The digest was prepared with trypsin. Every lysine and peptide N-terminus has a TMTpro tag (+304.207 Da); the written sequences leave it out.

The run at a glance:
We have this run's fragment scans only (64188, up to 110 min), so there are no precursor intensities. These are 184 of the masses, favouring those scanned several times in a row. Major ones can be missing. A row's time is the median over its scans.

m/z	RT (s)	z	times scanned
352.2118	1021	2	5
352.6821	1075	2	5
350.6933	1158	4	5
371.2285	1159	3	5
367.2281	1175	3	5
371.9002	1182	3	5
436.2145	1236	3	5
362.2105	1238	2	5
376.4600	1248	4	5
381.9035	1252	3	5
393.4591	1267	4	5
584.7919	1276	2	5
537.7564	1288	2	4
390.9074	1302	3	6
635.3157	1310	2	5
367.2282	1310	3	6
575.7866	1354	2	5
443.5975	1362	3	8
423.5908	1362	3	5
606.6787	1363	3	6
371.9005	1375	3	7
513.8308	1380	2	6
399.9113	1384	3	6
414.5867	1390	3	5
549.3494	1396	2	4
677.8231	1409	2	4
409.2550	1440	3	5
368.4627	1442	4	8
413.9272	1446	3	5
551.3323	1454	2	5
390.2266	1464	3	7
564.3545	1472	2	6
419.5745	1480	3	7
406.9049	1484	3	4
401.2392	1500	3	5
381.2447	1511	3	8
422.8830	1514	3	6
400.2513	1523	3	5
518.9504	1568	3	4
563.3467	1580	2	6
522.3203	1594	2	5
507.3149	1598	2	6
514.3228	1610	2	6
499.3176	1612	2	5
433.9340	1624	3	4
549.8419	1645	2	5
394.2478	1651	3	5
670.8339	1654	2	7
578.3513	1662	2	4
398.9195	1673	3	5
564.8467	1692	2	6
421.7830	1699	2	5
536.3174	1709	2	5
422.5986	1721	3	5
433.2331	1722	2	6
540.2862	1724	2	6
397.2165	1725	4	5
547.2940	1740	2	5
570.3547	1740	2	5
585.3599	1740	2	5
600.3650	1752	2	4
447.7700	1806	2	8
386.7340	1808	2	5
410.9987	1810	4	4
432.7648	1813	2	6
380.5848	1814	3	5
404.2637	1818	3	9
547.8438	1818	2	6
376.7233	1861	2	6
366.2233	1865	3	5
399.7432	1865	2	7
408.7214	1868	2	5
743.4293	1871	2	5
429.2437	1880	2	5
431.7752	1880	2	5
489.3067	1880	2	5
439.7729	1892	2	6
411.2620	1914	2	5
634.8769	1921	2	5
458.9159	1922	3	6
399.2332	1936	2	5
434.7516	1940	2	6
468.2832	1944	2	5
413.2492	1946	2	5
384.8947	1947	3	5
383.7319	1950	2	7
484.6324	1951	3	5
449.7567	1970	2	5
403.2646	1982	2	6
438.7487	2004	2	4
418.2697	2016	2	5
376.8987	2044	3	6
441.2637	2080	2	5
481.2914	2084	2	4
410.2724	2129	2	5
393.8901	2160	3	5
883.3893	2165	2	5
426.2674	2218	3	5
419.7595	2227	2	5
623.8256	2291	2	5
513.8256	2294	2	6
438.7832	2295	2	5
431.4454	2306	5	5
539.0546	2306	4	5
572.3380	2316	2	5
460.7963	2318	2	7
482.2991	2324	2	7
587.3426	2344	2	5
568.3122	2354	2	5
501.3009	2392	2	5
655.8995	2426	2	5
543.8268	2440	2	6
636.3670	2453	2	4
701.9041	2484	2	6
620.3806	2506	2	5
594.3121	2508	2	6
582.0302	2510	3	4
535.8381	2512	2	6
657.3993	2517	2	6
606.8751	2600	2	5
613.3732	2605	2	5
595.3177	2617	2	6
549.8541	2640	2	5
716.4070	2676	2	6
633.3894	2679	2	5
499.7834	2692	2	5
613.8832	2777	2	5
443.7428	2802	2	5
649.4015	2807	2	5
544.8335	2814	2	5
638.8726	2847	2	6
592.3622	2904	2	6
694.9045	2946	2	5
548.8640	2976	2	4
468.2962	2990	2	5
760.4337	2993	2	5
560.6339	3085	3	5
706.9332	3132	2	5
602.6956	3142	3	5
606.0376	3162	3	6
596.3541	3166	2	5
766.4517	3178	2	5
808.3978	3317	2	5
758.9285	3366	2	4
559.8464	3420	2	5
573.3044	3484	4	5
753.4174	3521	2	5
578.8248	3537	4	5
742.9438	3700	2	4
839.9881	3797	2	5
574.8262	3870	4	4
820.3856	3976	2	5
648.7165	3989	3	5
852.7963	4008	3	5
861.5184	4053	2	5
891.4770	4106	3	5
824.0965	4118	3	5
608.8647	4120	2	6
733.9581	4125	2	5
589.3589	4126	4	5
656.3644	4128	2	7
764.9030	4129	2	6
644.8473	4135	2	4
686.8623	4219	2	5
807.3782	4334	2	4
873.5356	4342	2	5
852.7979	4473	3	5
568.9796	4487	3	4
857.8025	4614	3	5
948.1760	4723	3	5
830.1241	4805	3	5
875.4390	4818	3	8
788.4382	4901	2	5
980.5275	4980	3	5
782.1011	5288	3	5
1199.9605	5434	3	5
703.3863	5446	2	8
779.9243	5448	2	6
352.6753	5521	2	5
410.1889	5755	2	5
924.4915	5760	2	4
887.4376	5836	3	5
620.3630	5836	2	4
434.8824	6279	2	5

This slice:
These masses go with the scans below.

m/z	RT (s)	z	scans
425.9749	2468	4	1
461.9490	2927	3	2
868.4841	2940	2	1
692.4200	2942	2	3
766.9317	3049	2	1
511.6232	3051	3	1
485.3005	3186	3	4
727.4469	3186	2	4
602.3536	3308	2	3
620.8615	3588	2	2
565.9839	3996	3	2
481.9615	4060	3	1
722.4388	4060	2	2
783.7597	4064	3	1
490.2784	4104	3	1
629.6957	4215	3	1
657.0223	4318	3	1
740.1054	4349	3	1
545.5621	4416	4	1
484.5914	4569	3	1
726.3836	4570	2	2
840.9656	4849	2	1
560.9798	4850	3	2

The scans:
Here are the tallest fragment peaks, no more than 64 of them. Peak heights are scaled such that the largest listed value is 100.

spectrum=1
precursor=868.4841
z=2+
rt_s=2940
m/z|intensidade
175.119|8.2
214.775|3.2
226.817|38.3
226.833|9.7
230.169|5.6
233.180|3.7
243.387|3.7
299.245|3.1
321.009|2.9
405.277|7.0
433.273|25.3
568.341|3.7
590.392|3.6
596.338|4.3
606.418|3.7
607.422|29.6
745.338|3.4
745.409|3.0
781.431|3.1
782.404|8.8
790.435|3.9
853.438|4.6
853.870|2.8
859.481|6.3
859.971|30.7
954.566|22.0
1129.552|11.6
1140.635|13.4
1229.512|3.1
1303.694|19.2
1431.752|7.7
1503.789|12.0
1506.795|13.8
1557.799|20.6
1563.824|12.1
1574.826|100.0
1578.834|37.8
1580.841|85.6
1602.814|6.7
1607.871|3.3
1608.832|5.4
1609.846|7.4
Possible identities:
#1 QYGEAFEKR, probability 0.99
Fragment matches: 859.97 [parent-NH3^2+], 607.42 [y2], 433.27 [b1], 954.57 [y5], 1303.69 [y8], 1140.64 [y7], 1129.55 [b7], 782.40 [b4], 175.12 [y1], 405.28 [a1], 859.48 [parent-H2O^2+], 853.44 [b5], 596.34 [b2], 568.34 [a2], 590.39 [y2-NH3], 781.43 [b8^2+]

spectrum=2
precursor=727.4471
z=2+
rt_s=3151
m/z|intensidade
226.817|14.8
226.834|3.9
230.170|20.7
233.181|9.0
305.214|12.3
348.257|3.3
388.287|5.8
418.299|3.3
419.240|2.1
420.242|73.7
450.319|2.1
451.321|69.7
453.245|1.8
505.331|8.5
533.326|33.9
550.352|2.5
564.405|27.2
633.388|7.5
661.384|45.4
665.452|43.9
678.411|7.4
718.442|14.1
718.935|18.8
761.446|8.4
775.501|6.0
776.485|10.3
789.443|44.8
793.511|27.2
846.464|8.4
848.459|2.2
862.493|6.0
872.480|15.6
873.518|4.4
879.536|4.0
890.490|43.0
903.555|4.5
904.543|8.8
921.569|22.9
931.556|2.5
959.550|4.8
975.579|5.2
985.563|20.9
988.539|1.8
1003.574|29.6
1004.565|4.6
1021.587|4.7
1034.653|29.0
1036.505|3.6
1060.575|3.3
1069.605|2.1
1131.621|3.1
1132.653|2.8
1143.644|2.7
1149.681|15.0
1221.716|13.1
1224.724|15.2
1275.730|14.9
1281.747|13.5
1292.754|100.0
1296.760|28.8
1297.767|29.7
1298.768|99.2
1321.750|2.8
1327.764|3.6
Possible identities:
#1 DIQQTIK, probability 0.99
Fragment matches: 420.24 [b1], 451.32 [y1], 661.38 [b3], 789.44 [b4], 665.45 [y3], 890.49 [b5], 533.33 [b2], 1003.57 [b6], 1034.65 [y6], 564.41 [y2], 793.51 [y4], 921.57 [y5], 985.56 [b6-H2O], 718.94 [parent-NH3^2+], 872.48 [b5-H2O], 718.44 [parent-H2O^2+], 305.21 [whole tag], 776.49 [y4-NH3], 904.54 [y5-NH3], 505.33 [a2], 761.45 [a4], 633.39 [a3], 775.50 [y4-H2O], 862.49 [a5], 975.58 [a6], 903.56 [y5-H2O]

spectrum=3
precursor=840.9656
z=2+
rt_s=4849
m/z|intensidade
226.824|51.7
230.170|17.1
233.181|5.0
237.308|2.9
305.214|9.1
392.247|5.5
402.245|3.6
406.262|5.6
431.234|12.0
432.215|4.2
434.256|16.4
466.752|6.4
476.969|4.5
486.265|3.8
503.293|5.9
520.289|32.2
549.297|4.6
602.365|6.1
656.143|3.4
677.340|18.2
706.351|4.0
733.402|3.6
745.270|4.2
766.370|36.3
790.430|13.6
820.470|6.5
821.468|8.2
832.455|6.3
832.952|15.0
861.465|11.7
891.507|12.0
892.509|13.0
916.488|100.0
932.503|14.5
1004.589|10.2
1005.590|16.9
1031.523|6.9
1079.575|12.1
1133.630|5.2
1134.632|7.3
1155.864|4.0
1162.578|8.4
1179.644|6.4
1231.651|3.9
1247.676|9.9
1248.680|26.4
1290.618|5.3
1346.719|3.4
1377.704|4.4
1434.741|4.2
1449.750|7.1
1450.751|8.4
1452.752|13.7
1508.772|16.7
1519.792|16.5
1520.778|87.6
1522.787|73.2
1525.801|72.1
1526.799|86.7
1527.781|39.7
Possible identities:
#1 ENELAAFVTQVR, probability 0.99
Fragment matches: 677.34 [b3], 434.26 [b1], 932.50 [b6], 790.43 [b4], 892.51 [y8 iso1], 1079.58 [b7], 891.51 [y8], 861.47 [b5], 1004.59 [y9], 1247.68 [y11], 305.21 [whole tag], 1134.63 [y10 iso1], 820.47 [y7], 832.46 [parent-NH3^2+], 602.37 [y5], 503.29 [y4], 406.26 [a1], 1133.63 [y10], 486.27 [y4-NH3], 402.25 [y3]
Further peaks fit a co-eluting peptide: SMQDPIADMLTR, charge 2, m/z 841.43; its peaks: 520.29 [y4], 766.37 [b4], 916.49 [y8], 1031.52 [y9], 1162.58 [b8], 1290.62 [y11]

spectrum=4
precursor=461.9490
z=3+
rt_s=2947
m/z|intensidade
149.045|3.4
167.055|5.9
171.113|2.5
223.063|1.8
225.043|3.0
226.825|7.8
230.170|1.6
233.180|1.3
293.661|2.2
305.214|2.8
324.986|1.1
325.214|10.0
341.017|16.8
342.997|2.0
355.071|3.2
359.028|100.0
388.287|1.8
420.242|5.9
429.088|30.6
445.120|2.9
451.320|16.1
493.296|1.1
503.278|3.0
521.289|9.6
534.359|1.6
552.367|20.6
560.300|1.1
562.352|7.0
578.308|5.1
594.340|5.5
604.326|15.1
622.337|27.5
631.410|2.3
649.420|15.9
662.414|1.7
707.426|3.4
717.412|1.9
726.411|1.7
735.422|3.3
Possible identities:
#1 SETLPTK, probability 0.98
Fragment matches: 622.34 [b3], 552.37 [y2], 451.32 [y1], 649.42 [y3], 604.33 [b3-H2O], 325.21 [y3^2+], 521.29 [b2], 594.34 [a3], 707.43 [a4], 735.42 [b4], 503.28 [b2-H2O], 305.21 [whole tag], 631.41 [y3-H2O], 717.41 [b4-H2O], 534.36 [y2-H2O], 493.30 [a2]

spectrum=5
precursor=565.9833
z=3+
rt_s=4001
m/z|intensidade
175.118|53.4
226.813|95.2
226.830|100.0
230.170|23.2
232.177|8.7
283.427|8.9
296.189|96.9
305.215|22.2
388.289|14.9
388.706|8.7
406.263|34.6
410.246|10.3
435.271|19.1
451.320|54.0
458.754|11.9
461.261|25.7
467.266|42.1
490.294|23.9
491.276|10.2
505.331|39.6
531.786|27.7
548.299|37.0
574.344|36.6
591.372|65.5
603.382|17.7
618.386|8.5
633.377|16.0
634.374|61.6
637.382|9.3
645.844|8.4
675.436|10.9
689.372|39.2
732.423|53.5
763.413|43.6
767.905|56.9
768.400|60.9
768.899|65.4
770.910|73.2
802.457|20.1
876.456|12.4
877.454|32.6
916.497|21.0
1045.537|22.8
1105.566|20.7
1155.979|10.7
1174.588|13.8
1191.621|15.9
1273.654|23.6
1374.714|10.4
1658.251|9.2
Possible identities:
#1 TVEENLDLFRR, probability 0.99
Fragment matches: 296.19 [y4^2+], 591.37 [y4], 634.37 [b3], 175.12 [y1], 763.41 [b4], 467.27 [y7^2+], 505.33 [b2], 689.37 [y5-NH3], 574.34 [y4-NH3], 406.26 [b1], 877.45 [b5], 531.79 [y8^2+], 461.26 [y3-NH3], 1273.65 [y10-NH3], 1045.54 [y8-NH3], 305.22 [whole tag], 916.50 [y7-NH3], 1105.57 [b7], 802.46 [y6-NH3], 1191.62 [y9], 1174.59 [y9-NH3], 458.75 [y7-NH3^2+], 410.25 [y6^2+], 645.84 [y10^2+]

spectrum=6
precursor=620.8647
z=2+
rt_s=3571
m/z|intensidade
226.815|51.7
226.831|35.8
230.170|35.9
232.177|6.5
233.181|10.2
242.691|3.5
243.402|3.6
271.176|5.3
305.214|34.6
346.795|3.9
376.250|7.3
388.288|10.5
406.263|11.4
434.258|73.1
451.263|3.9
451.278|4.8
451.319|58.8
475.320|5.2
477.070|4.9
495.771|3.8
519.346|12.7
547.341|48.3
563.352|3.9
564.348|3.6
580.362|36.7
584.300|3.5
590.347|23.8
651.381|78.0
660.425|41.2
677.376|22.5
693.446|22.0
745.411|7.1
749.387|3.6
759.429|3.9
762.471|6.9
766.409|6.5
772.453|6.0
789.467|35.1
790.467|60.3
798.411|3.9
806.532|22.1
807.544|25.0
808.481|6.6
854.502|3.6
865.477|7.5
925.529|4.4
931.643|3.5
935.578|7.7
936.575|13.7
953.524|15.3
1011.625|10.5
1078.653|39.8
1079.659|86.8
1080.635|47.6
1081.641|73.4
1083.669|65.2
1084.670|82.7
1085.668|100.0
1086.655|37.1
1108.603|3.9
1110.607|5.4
Possible identities:
#1 AVDSIYIR, probability 0.99
Fragment matches: 651.38 [y5], 790.47 [b5], 305.21 [whole tag], 590.35 [b3], 677.38 [b4], 953.52 [b6], 865.48 [y7], 376.25 [b1], 762.47 [a5], 766.41 [y6], 772.45 [b5-H2O], 271.18 [y2-NH3], 475.32 [b2], 925.53 [a6], 451.26 [y3], 749.39 [y6-NH3], 564.35 [y4]

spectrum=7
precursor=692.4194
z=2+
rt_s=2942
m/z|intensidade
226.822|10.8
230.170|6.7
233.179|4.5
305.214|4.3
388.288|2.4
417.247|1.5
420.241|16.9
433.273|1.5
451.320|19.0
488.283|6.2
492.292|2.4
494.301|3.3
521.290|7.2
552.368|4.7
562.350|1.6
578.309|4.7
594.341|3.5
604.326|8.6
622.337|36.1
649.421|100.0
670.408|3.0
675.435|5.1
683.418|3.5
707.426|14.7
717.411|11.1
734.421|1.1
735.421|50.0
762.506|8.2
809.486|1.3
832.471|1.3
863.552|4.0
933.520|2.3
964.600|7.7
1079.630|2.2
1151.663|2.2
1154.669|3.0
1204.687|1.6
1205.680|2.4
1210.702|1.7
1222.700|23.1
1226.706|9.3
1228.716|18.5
Same neutral mass as scan 4, in a different charge state and at about the same time. The peaks in common include that scan's b2, b3, b4, y1, y2 and y3.
Possible identities:
#1 SETLPTK, probability 0.99
Fragment matches: 649.42 [y3], 735.42 [b4], 622.34 [b3], 451.32 [y1], 707.43 [a4], 717.41 [b4-H2O], 604.33 [b3-H2O], 762.51 [y4], 521.29 [b2], 488.28 [y6-NH3^2+], 552.37 [y2], 305.21 [whole tag], 863.55 [y5], 683.42 [parent-H2O^2+], 594.34 [a3], 933.52 [b6], 832.47 [b5]

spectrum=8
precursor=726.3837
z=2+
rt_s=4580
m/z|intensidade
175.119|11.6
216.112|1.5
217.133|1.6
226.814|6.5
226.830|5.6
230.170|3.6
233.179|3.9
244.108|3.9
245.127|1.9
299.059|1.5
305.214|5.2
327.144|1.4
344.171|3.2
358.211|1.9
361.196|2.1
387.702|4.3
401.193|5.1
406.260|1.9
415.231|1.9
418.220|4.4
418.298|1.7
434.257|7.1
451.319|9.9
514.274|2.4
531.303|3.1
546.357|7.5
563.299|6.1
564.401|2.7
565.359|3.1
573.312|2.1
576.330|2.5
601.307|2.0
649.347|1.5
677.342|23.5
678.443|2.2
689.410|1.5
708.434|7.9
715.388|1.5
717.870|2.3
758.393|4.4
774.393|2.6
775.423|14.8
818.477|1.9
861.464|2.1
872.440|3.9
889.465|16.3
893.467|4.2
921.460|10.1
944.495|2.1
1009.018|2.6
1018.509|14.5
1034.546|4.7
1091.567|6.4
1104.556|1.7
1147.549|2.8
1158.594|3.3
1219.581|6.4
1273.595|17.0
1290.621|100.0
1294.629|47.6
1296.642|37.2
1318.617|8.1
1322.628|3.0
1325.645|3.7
Possible identities:
#1 EENPFLGWR, probability 0.99
Fragment matches: 677.34 [b3], 889.47 [y7], 775.42 [y6], 1018.51 [y8], 175.12 [y1], 921.46 [b5], 434.26 [b1], 1091.57 [b7], 563.30 [b2], 305.21 [whole tag], 401.19 [y3-NH3], 1034.55 [b6], 758.39 [y6-NH3], 418.22 [y3], 893.47 [a5], 872.44 [y7-NH3], 344.17 [y2-NH3], 531.30 [y4], 774.39 [b4], 514.27 [y4-NH3], 717.87 [parent-NH3^2+], 361.20 [y2], 415.23 [PFLG internal], 358.21 [PFL internal], 406.26 [a1], 649.35 [a3]

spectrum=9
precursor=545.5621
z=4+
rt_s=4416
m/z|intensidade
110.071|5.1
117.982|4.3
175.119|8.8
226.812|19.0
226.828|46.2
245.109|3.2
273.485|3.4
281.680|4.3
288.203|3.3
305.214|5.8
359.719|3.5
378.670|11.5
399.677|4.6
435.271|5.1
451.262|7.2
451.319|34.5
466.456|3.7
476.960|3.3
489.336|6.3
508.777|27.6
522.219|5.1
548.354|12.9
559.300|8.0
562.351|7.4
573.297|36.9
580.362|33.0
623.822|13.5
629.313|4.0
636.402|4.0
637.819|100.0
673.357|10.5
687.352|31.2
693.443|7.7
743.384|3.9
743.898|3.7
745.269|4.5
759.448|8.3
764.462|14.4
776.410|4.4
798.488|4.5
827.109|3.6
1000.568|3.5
Possible identities:
#1 LAFQHDEEVLIEK, probability 0.99
Fragment matches: 637.82 [b8^2+], 573.30 [b7^2+], 451.32 [y1], 580.36 [y2], 687.35 [b9^2+], 508.78 [b6^2+], 764.46 [b4], 693.44 [y3], 562.35 [y2-H2O], 451.26 [b5^2+], 489.34 [b2], 305.21 [whole tag], 110.07 [Imm-H], 281.68 [y2-H2O^2+], 636.40 [b3], 629.31 [b8-NH3^2+], 743.90 [b10^2+]

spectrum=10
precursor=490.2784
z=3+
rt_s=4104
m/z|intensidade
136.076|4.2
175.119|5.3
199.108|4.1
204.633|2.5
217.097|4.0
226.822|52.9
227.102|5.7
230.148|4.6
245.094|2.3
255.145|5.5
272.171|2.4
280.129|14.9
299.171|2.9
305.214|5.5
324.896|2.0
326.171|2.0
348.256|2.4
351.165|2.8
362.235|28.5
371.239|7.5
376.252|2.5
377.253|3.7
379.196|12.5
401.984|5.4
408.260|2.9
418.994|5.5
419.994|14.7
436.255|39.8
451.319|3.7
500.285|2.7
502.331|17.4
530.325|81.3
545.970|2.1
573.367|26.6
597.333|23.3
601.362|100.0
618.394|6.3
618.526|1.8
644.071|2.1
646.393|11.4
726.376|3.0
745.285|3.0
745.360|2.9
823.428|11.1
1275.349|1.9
Possible identities:
#1 MPLPEPEVPR, probability 0.99
Fragment matches: 436.26 [b1], 597.33 [y5], 646.39 [b3], 823.43 [y7], 371.24 [y3], 618.39 [a3], 255.15 [y2-NH3], 305.21 [whole tag], 175.12 [y1], 726.38 [y6], 408.26 [a1], 299.17 [y5^2+], 500.29 [y4], 272.17 [y2], 326.17 [PEV internal]

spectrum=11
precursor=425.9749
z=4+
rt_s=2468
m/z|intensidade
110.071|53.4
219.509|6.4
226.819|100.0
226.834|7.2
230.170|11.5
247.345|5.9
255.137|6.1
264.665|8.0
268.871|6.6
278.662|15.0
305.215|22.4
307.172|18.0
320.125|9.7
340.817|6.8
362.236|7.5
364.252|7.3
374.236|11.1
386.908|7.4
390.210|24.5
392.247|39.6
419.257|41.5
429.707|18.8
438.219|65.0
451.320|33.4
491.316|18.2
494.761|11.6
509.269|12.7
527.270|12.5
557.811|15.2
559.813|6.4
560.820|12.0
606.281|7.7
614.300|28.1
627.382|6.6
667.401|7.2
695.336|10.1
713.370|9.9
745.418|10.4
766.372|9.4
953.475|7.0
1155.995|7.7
Possible identities:
#1 NHGFDLVSHSQR, probability 0.99
Fragment matches: 438.22 [b5^2+], 110.07 [Imm-H], 419.26 [b1], 614.30 [y5], 390.21 [y3], 305.22 [whole tag], 429.71 [b5-NH3^2+], 307.17 [b3^2+], 278.66 [b2^2+], 527.27 [y4], 494.76 [b6^2+], 713.37 [y6], 320.13 [GFD internal], 255.14 [y4-H2O^2+]

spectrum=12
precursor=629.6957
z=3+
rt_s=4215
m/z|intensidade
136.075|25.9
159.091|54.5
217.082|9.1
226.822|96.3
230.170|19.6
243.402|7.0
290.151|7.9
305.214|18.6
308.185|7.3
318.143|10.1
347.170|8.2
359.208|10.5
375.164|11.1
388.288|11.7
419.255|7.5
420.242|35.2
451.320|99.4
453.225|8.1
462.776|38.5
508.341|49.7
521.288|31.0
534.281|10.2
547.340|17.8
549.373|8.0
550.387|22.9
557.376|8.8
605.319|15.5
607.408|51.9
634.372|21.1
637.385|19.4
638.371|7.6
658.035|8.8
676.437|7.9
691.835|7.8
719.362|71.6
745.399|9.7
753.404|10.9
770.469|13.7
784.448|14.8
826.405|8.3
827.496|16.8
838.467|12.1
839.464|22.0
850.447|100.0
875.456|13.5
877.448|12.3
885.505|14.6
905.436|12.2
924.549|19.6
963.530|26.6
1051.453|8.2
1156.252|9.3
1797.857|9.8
Possible identities:
#1 N[Deamidated]TLTDIPGYGVK, probability 0.98
Fragment matches: 850.45 [b5], 451.32 [y1], 607.41 [y3], 462.78 [y6^2+], 420.24 [b1], 521.29 [b2], 963.53 [b6], 136.08 [Imm-Y], 550.39 [y2], 634.37 [b3], 924.55 [y6], 305.21 [whole tag], 827.50 [y5], 770.47 [y4], 375.16 [PGYG internal], 318.14 [PGY internal], 217.08 [TD internal]

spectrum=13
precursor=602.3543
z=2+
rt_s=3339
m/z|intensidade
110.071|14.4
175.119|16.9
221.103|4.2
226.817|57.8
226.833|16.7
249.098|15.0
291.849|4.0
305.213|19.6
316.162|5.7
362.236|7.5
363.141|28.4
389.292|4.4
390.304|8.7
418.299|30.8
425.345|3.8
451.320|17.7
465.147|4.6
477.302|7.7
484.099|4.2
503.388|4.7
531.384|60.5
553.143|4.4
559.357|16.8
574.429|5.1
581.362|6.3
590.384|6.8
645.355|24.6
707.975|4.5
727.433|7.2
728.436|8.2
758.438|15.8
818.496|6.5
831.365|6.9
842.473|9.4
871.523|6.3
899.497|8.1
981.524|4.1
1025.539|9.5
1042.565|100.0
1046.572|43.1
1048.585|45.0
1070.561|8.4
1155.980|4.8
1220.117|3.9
Possible identities:
#1 GPGELLGTR, probability 0.90
Fragment matches: 645.36 [b4], 305.21 [whole tag], 175.12 [y1], 559.36 [y5], 758.44 [b5], 842.47 [y8], 362.24 [b1], 871.52 [b6], 316.16 [y3-NH3]

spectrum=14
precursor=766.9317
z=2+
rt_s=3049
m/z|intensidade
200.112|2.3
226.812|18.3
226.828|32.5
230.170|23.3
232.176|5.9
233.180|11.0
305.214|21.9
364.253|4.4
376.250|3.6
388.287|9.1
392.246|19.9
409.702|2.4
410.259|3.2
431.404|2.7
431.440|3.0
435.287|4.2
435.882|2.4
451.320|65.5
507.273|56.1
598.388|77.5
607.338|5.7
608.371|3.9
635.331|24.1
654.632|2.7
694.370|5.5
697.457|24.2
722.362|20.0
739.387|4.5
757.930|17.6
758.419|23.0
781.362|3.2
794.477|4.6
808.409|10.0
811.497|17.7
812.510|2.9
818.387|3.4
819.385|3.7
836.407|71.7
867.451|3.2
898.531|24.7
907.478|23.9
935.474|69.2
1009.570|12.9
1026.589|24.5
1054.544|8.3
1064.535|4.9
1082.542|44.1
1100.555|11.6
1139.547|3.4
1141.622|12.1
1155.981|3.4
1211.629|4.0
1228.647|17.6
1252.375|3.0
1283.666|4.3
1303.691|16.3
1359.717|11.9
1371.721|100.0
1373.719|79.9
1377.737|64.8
Possible identities:
#1 SDQSNVFK, probability 0.99
Fragment matches: 598.39 [y2], 836.41 [b5], 935.47 [b6], 451.32 [y1], 507.27 [b2], 1082.54 [b7], 898.53 [y5], 1026.59 [y6], 697.46 [y3], 635.33 [b3], 907.48 [a6], 758.42 [parent-NH3^2+], 305.21 [whole tag], 722.36 [b4], 392.25 [b1], 811.50 [y4], 757.93 [parent-H2O^2+], 1009.57 [y6-NH3], 1141.62 [y7], 808.41 [a5], 1054.54 [a7], 607.34 [a3], 694.37 [a4], 1064.54 [b7-H2O], 794.48 [y4-NH3], 364.25 [a1], 819.39 [b5-NH3]

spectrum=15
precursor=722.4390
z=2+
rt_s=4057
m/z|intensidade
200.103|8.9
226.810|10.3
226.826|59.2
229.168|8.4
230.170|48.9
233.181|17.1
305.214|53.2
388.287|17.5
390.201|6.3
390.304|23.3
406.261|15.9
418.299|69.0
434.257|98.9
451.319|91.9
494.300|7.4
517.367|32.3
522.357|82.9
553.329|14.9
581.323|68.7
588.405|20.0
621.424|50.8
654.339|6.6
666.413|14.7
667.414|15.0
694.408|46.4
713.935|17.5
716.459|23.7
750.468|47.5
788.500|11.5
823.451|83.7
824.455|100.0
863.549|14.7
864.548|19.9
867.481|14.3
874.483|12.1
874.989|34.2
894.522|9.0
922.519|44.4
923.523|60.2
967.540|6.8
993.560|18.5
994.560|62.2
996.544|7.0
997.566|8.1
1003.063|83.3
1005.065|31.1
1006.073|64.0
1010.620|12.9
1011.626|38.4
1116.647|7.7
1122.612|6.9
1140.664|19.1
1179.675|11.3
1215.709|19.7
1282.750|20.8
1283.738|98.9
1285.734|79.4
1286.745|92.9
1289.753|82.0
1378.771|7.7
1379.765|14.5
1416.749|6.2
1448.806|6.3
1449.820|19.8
Possible identities:
#1 EFIEVAK, probability 0.99
Fragment matches: 434.26 [b1], 451.32 [y1], 823.45 [b4], 522.36 [y2], 581.32 [b2], 305.21 [whole tag], 621.42 [y3], 750.47 [y4], 694.41 [b3], 922.52 [b5], 993.56 [b6], 406.26 [a1], 553.33 [a2], 863.55 [y5], 666.41 [a3], 1010.62 [y6], 894.52 [a5], 390.20 [FIE internal]

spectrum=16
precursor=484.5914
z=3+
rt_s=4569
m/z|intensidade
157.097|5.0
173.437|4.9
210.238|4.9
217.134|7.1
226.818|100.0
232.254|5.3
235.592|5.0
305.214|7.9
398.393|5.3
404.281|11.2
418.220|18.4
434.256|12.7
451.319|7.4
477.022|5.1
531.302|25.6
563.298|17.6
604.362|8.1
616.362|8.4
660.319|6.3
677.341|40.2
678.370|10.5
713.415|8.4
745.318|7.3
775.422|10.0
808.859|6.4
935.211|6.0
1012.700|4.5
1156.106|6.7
The same neutral mass as scan 8, in a different charge state and at about the same time. The peaks in common include that scan's b1, b2, b3, y3, y4 and y6.
Possible identities:
#1 EENPFLGWR, probability 0.99
Fragment matches: 677.34 [b3], 531.30 [y4], 418.22 [y3], 563.30 [b2], 434.26 [b1], 678.37 [y5], 775.42 [y6], 305.21 [whole tag], 660.32 [b3-NH3]

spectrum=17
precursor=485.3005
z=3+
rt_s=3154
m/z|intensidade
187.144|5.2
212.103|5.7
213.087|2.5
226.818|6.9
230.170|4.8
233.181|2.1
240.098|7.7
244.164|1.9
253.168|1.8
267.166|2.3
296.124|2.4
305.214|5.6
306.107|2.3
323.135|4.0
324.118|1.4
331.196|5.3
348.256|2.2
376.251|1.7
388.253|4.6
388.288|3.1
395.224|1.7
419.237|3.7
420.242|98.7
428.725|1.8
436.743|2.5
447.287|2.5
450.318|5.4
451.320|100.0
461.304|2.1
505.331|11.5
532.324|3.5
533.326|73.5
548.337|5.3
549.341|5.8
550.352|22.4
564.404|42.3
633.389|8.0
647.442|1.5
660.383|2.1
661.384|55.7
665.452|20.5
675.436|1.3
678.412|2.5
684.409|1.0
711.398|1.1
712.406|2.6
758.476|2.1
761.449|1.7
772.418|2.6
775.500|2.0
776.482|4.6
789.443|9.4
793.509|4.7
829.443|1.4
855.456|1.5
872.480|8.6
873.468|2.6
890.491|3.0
Same neutral mass as scan 2, in a different charge state and at about the same time. The peaks in common include scan 2's b2, b3, b4, b5, y1, y2, y3 and y4.
Possible identities:
#1 DIQQTIK, probability 0.99
Fragment matches: 451.32 [y1], 420.24 [b1], 533.33 [b2], 661.38 [b3], 564.40 [y2], 665.45 [y3], 505.33 [a2], 789.44 [b4], 872.48 [b5-H2O], 633.39 [a3], 305.21 [whole tag], 793.51 [y4], 388.25 [y4-H2O^2+], 776.48 [y4-NH3], 890.49 [b5], 873.47 [b5-NH3], 772.42 [b4-NH3], 775.50 [y4-H2O], 761.45 [a4], 647.44 [y3-H2O]

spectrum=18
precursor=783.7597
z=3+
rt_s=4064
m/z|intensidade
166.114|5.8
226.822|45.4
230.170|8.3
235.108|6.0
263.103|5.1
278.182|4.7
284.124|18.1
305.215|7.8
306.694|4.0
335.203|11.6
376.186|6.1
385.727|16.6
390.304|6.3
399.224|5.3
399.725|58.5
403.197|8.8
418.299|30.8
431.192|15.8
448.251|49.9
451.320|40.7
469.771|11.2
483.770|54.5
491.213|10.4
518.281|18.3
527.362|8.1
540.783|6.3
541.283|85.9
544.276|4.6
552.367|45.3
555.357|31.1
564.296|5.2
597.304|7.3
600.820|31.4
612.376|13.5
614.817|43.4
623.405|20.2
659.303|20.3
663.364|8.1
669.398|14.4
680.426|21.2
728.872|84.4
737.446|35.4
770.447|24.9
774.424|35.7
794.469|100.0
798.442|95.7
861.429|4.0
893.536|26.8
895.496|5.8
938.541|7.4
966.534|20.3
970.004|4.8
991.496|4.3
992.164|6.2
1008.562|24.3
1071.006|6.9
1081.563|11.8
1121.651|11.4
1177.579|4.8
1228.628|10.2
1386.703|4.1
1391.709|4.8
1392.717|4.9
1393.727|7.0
Possible identities:
#1 LHGGEPAN[Deamidated]FLDVGGGATK, probability 0.99
Fragment matches: 794.47 [y6], 798.44 [b5], 541.28 [b8^2+], 728.87 [b11^2+], 399.73 [b5^2+], 483.77 [b7^2+], 448.25 [b6^2+], 552.37 [y2], 614.82 [b9^2+], 451.32 [y1], 737.45 [y5], 555.36 [b2], 418.30 [b1], 893.54 [y7], 770.45 [a5], 1008.56 [y8], 680.43 [y4], 966.53 [b7], 659.30 [PAN[Deamidated]FLD internal], 623.41 [y3], 284.12 [GEP internal], 431.19 [PAN[Deamidated]F internal], 669.40 [b4], 612.38 [b3], 1081.56 [b8], 335.20 [b4^2+], 1121.65 [y9], 491.21 [N[Deamidated]FLD internal], 1228.63 [b9], 527.36 [a2], 305.22 [whole tag], 938.54 [a7], 390.30 [a1], 376.19 [N[Deamidated]FL internal], 235.11 [N[Deamidated]F-CO internal], 895.50 [b6], 263.10 [N[Deamidated]F internal], 278.18 [b2^2+], 544.28 [PAN[Deamidated]FL internal], 306.69 [b3^2+]

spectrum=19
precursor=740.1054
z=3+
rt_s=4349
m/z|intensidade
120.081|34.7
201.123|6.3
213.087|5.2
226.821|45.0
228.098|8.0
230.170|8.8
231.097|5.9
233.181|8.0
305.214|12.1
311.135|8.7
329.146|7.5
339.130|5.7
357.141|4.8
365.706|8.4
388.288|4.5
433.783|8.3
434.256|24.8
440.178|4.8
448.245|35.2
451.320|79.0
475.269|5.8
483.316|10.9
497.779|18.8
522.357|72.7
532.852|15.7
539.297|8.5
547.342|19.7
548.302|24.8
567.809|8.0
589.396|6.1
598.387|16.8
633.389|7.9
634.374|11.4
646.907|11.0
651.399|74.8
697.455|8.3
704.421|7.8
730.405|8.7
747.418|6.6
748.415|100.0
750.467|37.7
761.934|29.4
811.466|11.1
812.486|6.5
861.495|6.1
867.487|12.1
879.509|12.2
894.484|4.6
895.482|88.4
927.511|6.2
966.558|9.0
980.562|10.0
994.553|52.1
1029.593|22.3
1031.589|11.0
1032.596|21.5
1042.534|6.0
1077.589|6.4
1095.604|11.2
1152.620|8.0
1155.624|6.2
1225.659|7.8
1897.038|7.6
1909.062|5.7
Possible identities: unassigned
A peptide near this m/z would explain some peaks: ELSNFVTGSTEVEAK, charge 3, m/z 740.41; its peaks: 451.32 [y1], 522.36 [y2], 547.34 [b2], 634.37 [b3], 651.40 [y3], 748.42 [b4], 750.47 [y4], 879.51 [y5], 895.48 [b5], 980.56 [y6], 994.55 [b6], 1095.60 [b7], 1152.62 [b8], 1225.66 [y9]

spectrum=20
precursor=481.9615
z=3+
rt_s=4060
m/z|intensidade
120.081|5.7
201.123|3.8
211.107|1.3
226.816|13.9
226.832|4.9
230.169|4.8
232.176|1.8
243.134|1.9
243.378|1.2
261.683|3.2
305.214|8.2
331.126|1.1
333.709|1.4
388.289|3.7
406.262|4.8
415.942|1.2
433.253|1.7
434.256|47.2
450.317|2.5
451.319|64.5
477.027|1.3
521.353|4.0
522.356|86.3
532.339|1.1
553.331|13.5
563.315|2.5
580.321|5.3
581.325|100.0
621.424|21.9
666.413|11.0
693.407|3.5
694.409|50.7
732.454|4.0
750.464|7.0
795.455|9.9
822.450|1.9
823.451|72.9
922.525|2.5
Same neutral mass as scan 15, in a different charge state and at about the same time. The peaks in common include scan 15's b2, b3, b4, b5, y1, y2, y3 and y4.
Possible identities:
#1 EFIEVAK, probability 0.99
Fragment matches: 581.33 [b2], 522.36 [y2], 823.45 [b4], 451.32 [y1], 694.41 [b3], 434.26 [b1], 621.42 [y3], 553.33 [a2], 666.41 [a3], 795.46 [a4], 305.21 [whole tag], 750.46 [y4], 120.08 [Imm-F], 406.26 [a1], 732.45 [y4-H2O], 261.68 [y2^2+], 922.53 [b5], 563.32 [b2-H2O], 243.13 [IE internal]

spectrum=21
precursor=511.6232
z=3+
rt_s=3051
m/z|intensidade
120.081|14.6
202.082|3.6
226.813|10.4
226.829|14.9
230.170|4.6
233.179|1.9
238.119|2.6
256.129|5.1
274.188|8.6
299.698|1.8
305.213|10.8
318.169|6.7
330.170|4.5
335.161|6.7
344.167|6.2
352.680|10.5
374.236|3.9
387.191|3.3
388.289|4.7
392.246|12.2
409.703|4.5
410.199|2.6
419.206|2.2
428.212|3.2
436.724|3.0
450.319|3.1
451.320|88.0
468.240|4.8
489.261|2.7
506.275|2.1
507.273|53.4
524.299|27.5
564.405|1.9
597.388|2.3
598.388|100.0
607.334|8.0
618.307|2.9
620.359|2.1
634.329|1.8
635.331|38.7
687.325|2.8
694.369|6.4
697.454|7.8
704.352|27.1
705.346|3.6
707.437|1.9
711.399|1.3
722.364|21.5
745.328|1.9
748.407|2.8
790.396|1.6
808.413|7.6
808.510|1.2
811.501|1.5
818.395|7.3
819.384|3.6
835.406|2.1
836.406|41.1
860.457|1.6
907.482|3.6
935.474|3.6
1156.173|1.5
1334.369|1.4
Same neutral mass as scan 14, at another charge and at about the same time. Shared peaks include that scan's b3, b4, b5, b6, y1, y2, y3 and y4.
Possible identities:
#1 SDQSNVFK, probability 0.99
Fragment matches: 598.39 [y2], 451.32 [y1], 507.27 [b2], 836.41 [b5], 635.33 [b3], 704.35 [b4-H2O], 722.36 [b4], 120.08 [Imm-F], 392.25 [b1], 305.21 [whole tag], 607.33 [a3], 697.45 [y3], 808.41 [a5], 818.40 [b5-H2O], 694.37 [a4], 935.47 [b6], 819.38 [b5-NH3], 202.08 [SN internal], 907.48 [a6], 618.31 [b3-NH3], 489.26 [b2-H2O], 299.70 [y2^2+], 811.50 [y4]

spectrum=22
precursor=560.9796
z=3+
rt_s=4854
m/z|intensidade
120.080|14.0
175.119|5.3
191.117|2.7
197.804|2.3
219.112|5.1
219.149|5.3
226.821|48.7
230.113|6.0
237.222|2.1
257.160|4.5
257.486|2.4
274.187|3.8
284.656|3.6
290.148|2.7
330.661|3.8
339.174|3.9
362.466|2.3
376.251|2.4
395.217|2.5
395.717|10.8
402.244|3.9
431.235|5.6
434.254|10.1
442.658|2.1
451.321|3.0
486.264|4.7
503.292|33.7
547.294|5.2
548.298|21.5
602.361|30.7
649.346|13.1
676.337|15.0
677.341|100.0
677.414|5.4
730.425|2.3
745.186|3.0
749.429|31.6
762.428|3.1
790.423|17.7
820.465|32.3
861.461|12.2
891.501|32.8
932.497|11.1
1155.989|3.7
Same neutral mass as scan 3, in a different charge state and at about the same time. The peaks in common include that scan's b4, b5, b6, y3, y4, y5, y7 and y8.
Possible identities:
#1 ENELAAFVTQVR, probability 0.99
Fragment matches: 677.34 [b3], 503.29 [y4], 891.50 [y8], 820.47 [y7], 749.43 [y6], 602.36 [y5], 548.30 [b2], 790.42 [b4], 120.08 [Imm-F], 649.35 [a3], 861.46 [b5], 932.50 [b6], 434.25 [b1], 230.11 [TQ internal], 175.12 [y1], 219.11 [AF internal], 486.26 [y4-NH3], 257.16 [y2-NH3], 402.24 [y3], 274.19 [y2], 762.43 [a4], 290.15 [AAF internal], 191.12 [AF-CO internal]

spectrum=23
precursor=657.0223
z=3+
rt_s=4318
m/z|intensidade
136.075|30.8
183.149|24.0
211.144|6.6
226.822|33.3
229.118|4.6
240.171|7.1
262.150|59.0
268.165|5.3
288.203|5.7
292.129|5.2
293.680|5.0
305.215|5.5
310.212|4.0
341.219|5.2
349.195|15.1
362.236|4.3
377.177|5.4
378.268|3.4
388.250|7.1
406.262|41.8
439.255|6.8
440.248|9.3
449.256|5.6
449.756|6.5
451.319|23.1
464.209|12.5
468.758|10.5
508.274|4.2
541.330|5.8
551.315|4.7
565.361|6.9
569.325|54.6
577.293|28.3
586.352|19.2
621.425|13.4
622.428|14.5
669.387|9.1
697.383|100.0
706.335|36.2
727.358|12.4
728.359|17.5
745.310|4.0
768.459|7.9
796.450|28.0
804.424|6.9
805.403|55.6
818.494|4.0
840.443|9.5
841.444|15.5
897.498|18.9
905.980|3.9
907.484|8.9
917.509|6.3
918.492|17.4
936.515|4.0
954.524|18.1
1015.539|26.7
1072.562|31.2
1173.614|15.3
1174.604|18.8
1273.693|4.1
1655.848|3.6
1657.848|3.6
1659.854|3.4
Possible identities:
#1 TYQVTGPIVELSDSR, probability 0.99
Fragment matches: 697.38 [b3], 262.15 [y2], 805.40 [y7], 569.33 [b2], 406.26 [b1], 706.34 [y6], 1072.56 [y10], 136.08 [Imm-Y], 577.29 [y5], 796.45 [b4], 1015.54 [y9], 183.15 [PI-CO internal], 897.50 [b5], 954.52 [b6], 918.49 [y8], 1173.61 [y11], 464.21 [y4], 669.39 [a3], 768.46 [a4], 439.26 [PIVE internal], 211.14 [PI internal], 541.33 [a2], 305.22 [whole tag], 377.18 [y3], 268.17 [GPI internal], 292.13 [YQ internal], 551.32 [b2-H2O], 229.12 [VE internal], 508.27 [y9^2+], 936.52 [b6-H2O], 310.21 [PIV internal], 378.27 [a1]

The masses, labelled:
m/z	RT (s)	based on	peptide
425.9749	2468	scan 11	NHGFDLVSHSQR
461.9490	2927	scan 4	SETLPTK
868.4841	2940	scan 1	QYGEAFEKR
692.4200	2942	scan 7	SETLPTK
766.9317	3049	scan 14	SDQSNVFK
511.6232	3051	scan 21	SDQSNVFK
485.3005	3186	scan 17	DIQQTIK
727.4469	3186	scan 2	DIQQTIK
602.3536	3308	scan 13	GPGELLGTR
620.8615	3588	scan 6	AVDSIYIR
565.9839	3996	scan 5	TVEENLDLFRR
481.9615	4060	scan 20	EFIEVAK
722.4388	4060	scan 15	EFIEVAK
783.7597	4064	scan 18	LHGGEPAN[Deamidated]FLDVGGGATK
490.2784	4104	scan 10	MPLPEPEVPR
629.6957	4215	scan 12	N[Deamidated]TLTDIPGYGVK
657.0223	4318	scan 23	TYQVTGPIVELSDSR
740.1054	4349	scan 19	unknown
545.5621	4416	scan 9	LAFQHDEEVLIEK
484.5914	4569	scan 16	EENPFLGWR
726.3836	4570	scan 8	EENPFLGWR
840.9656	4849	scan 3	ENELAAFVTQVR
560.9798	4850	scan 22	ENELAAFVTQVR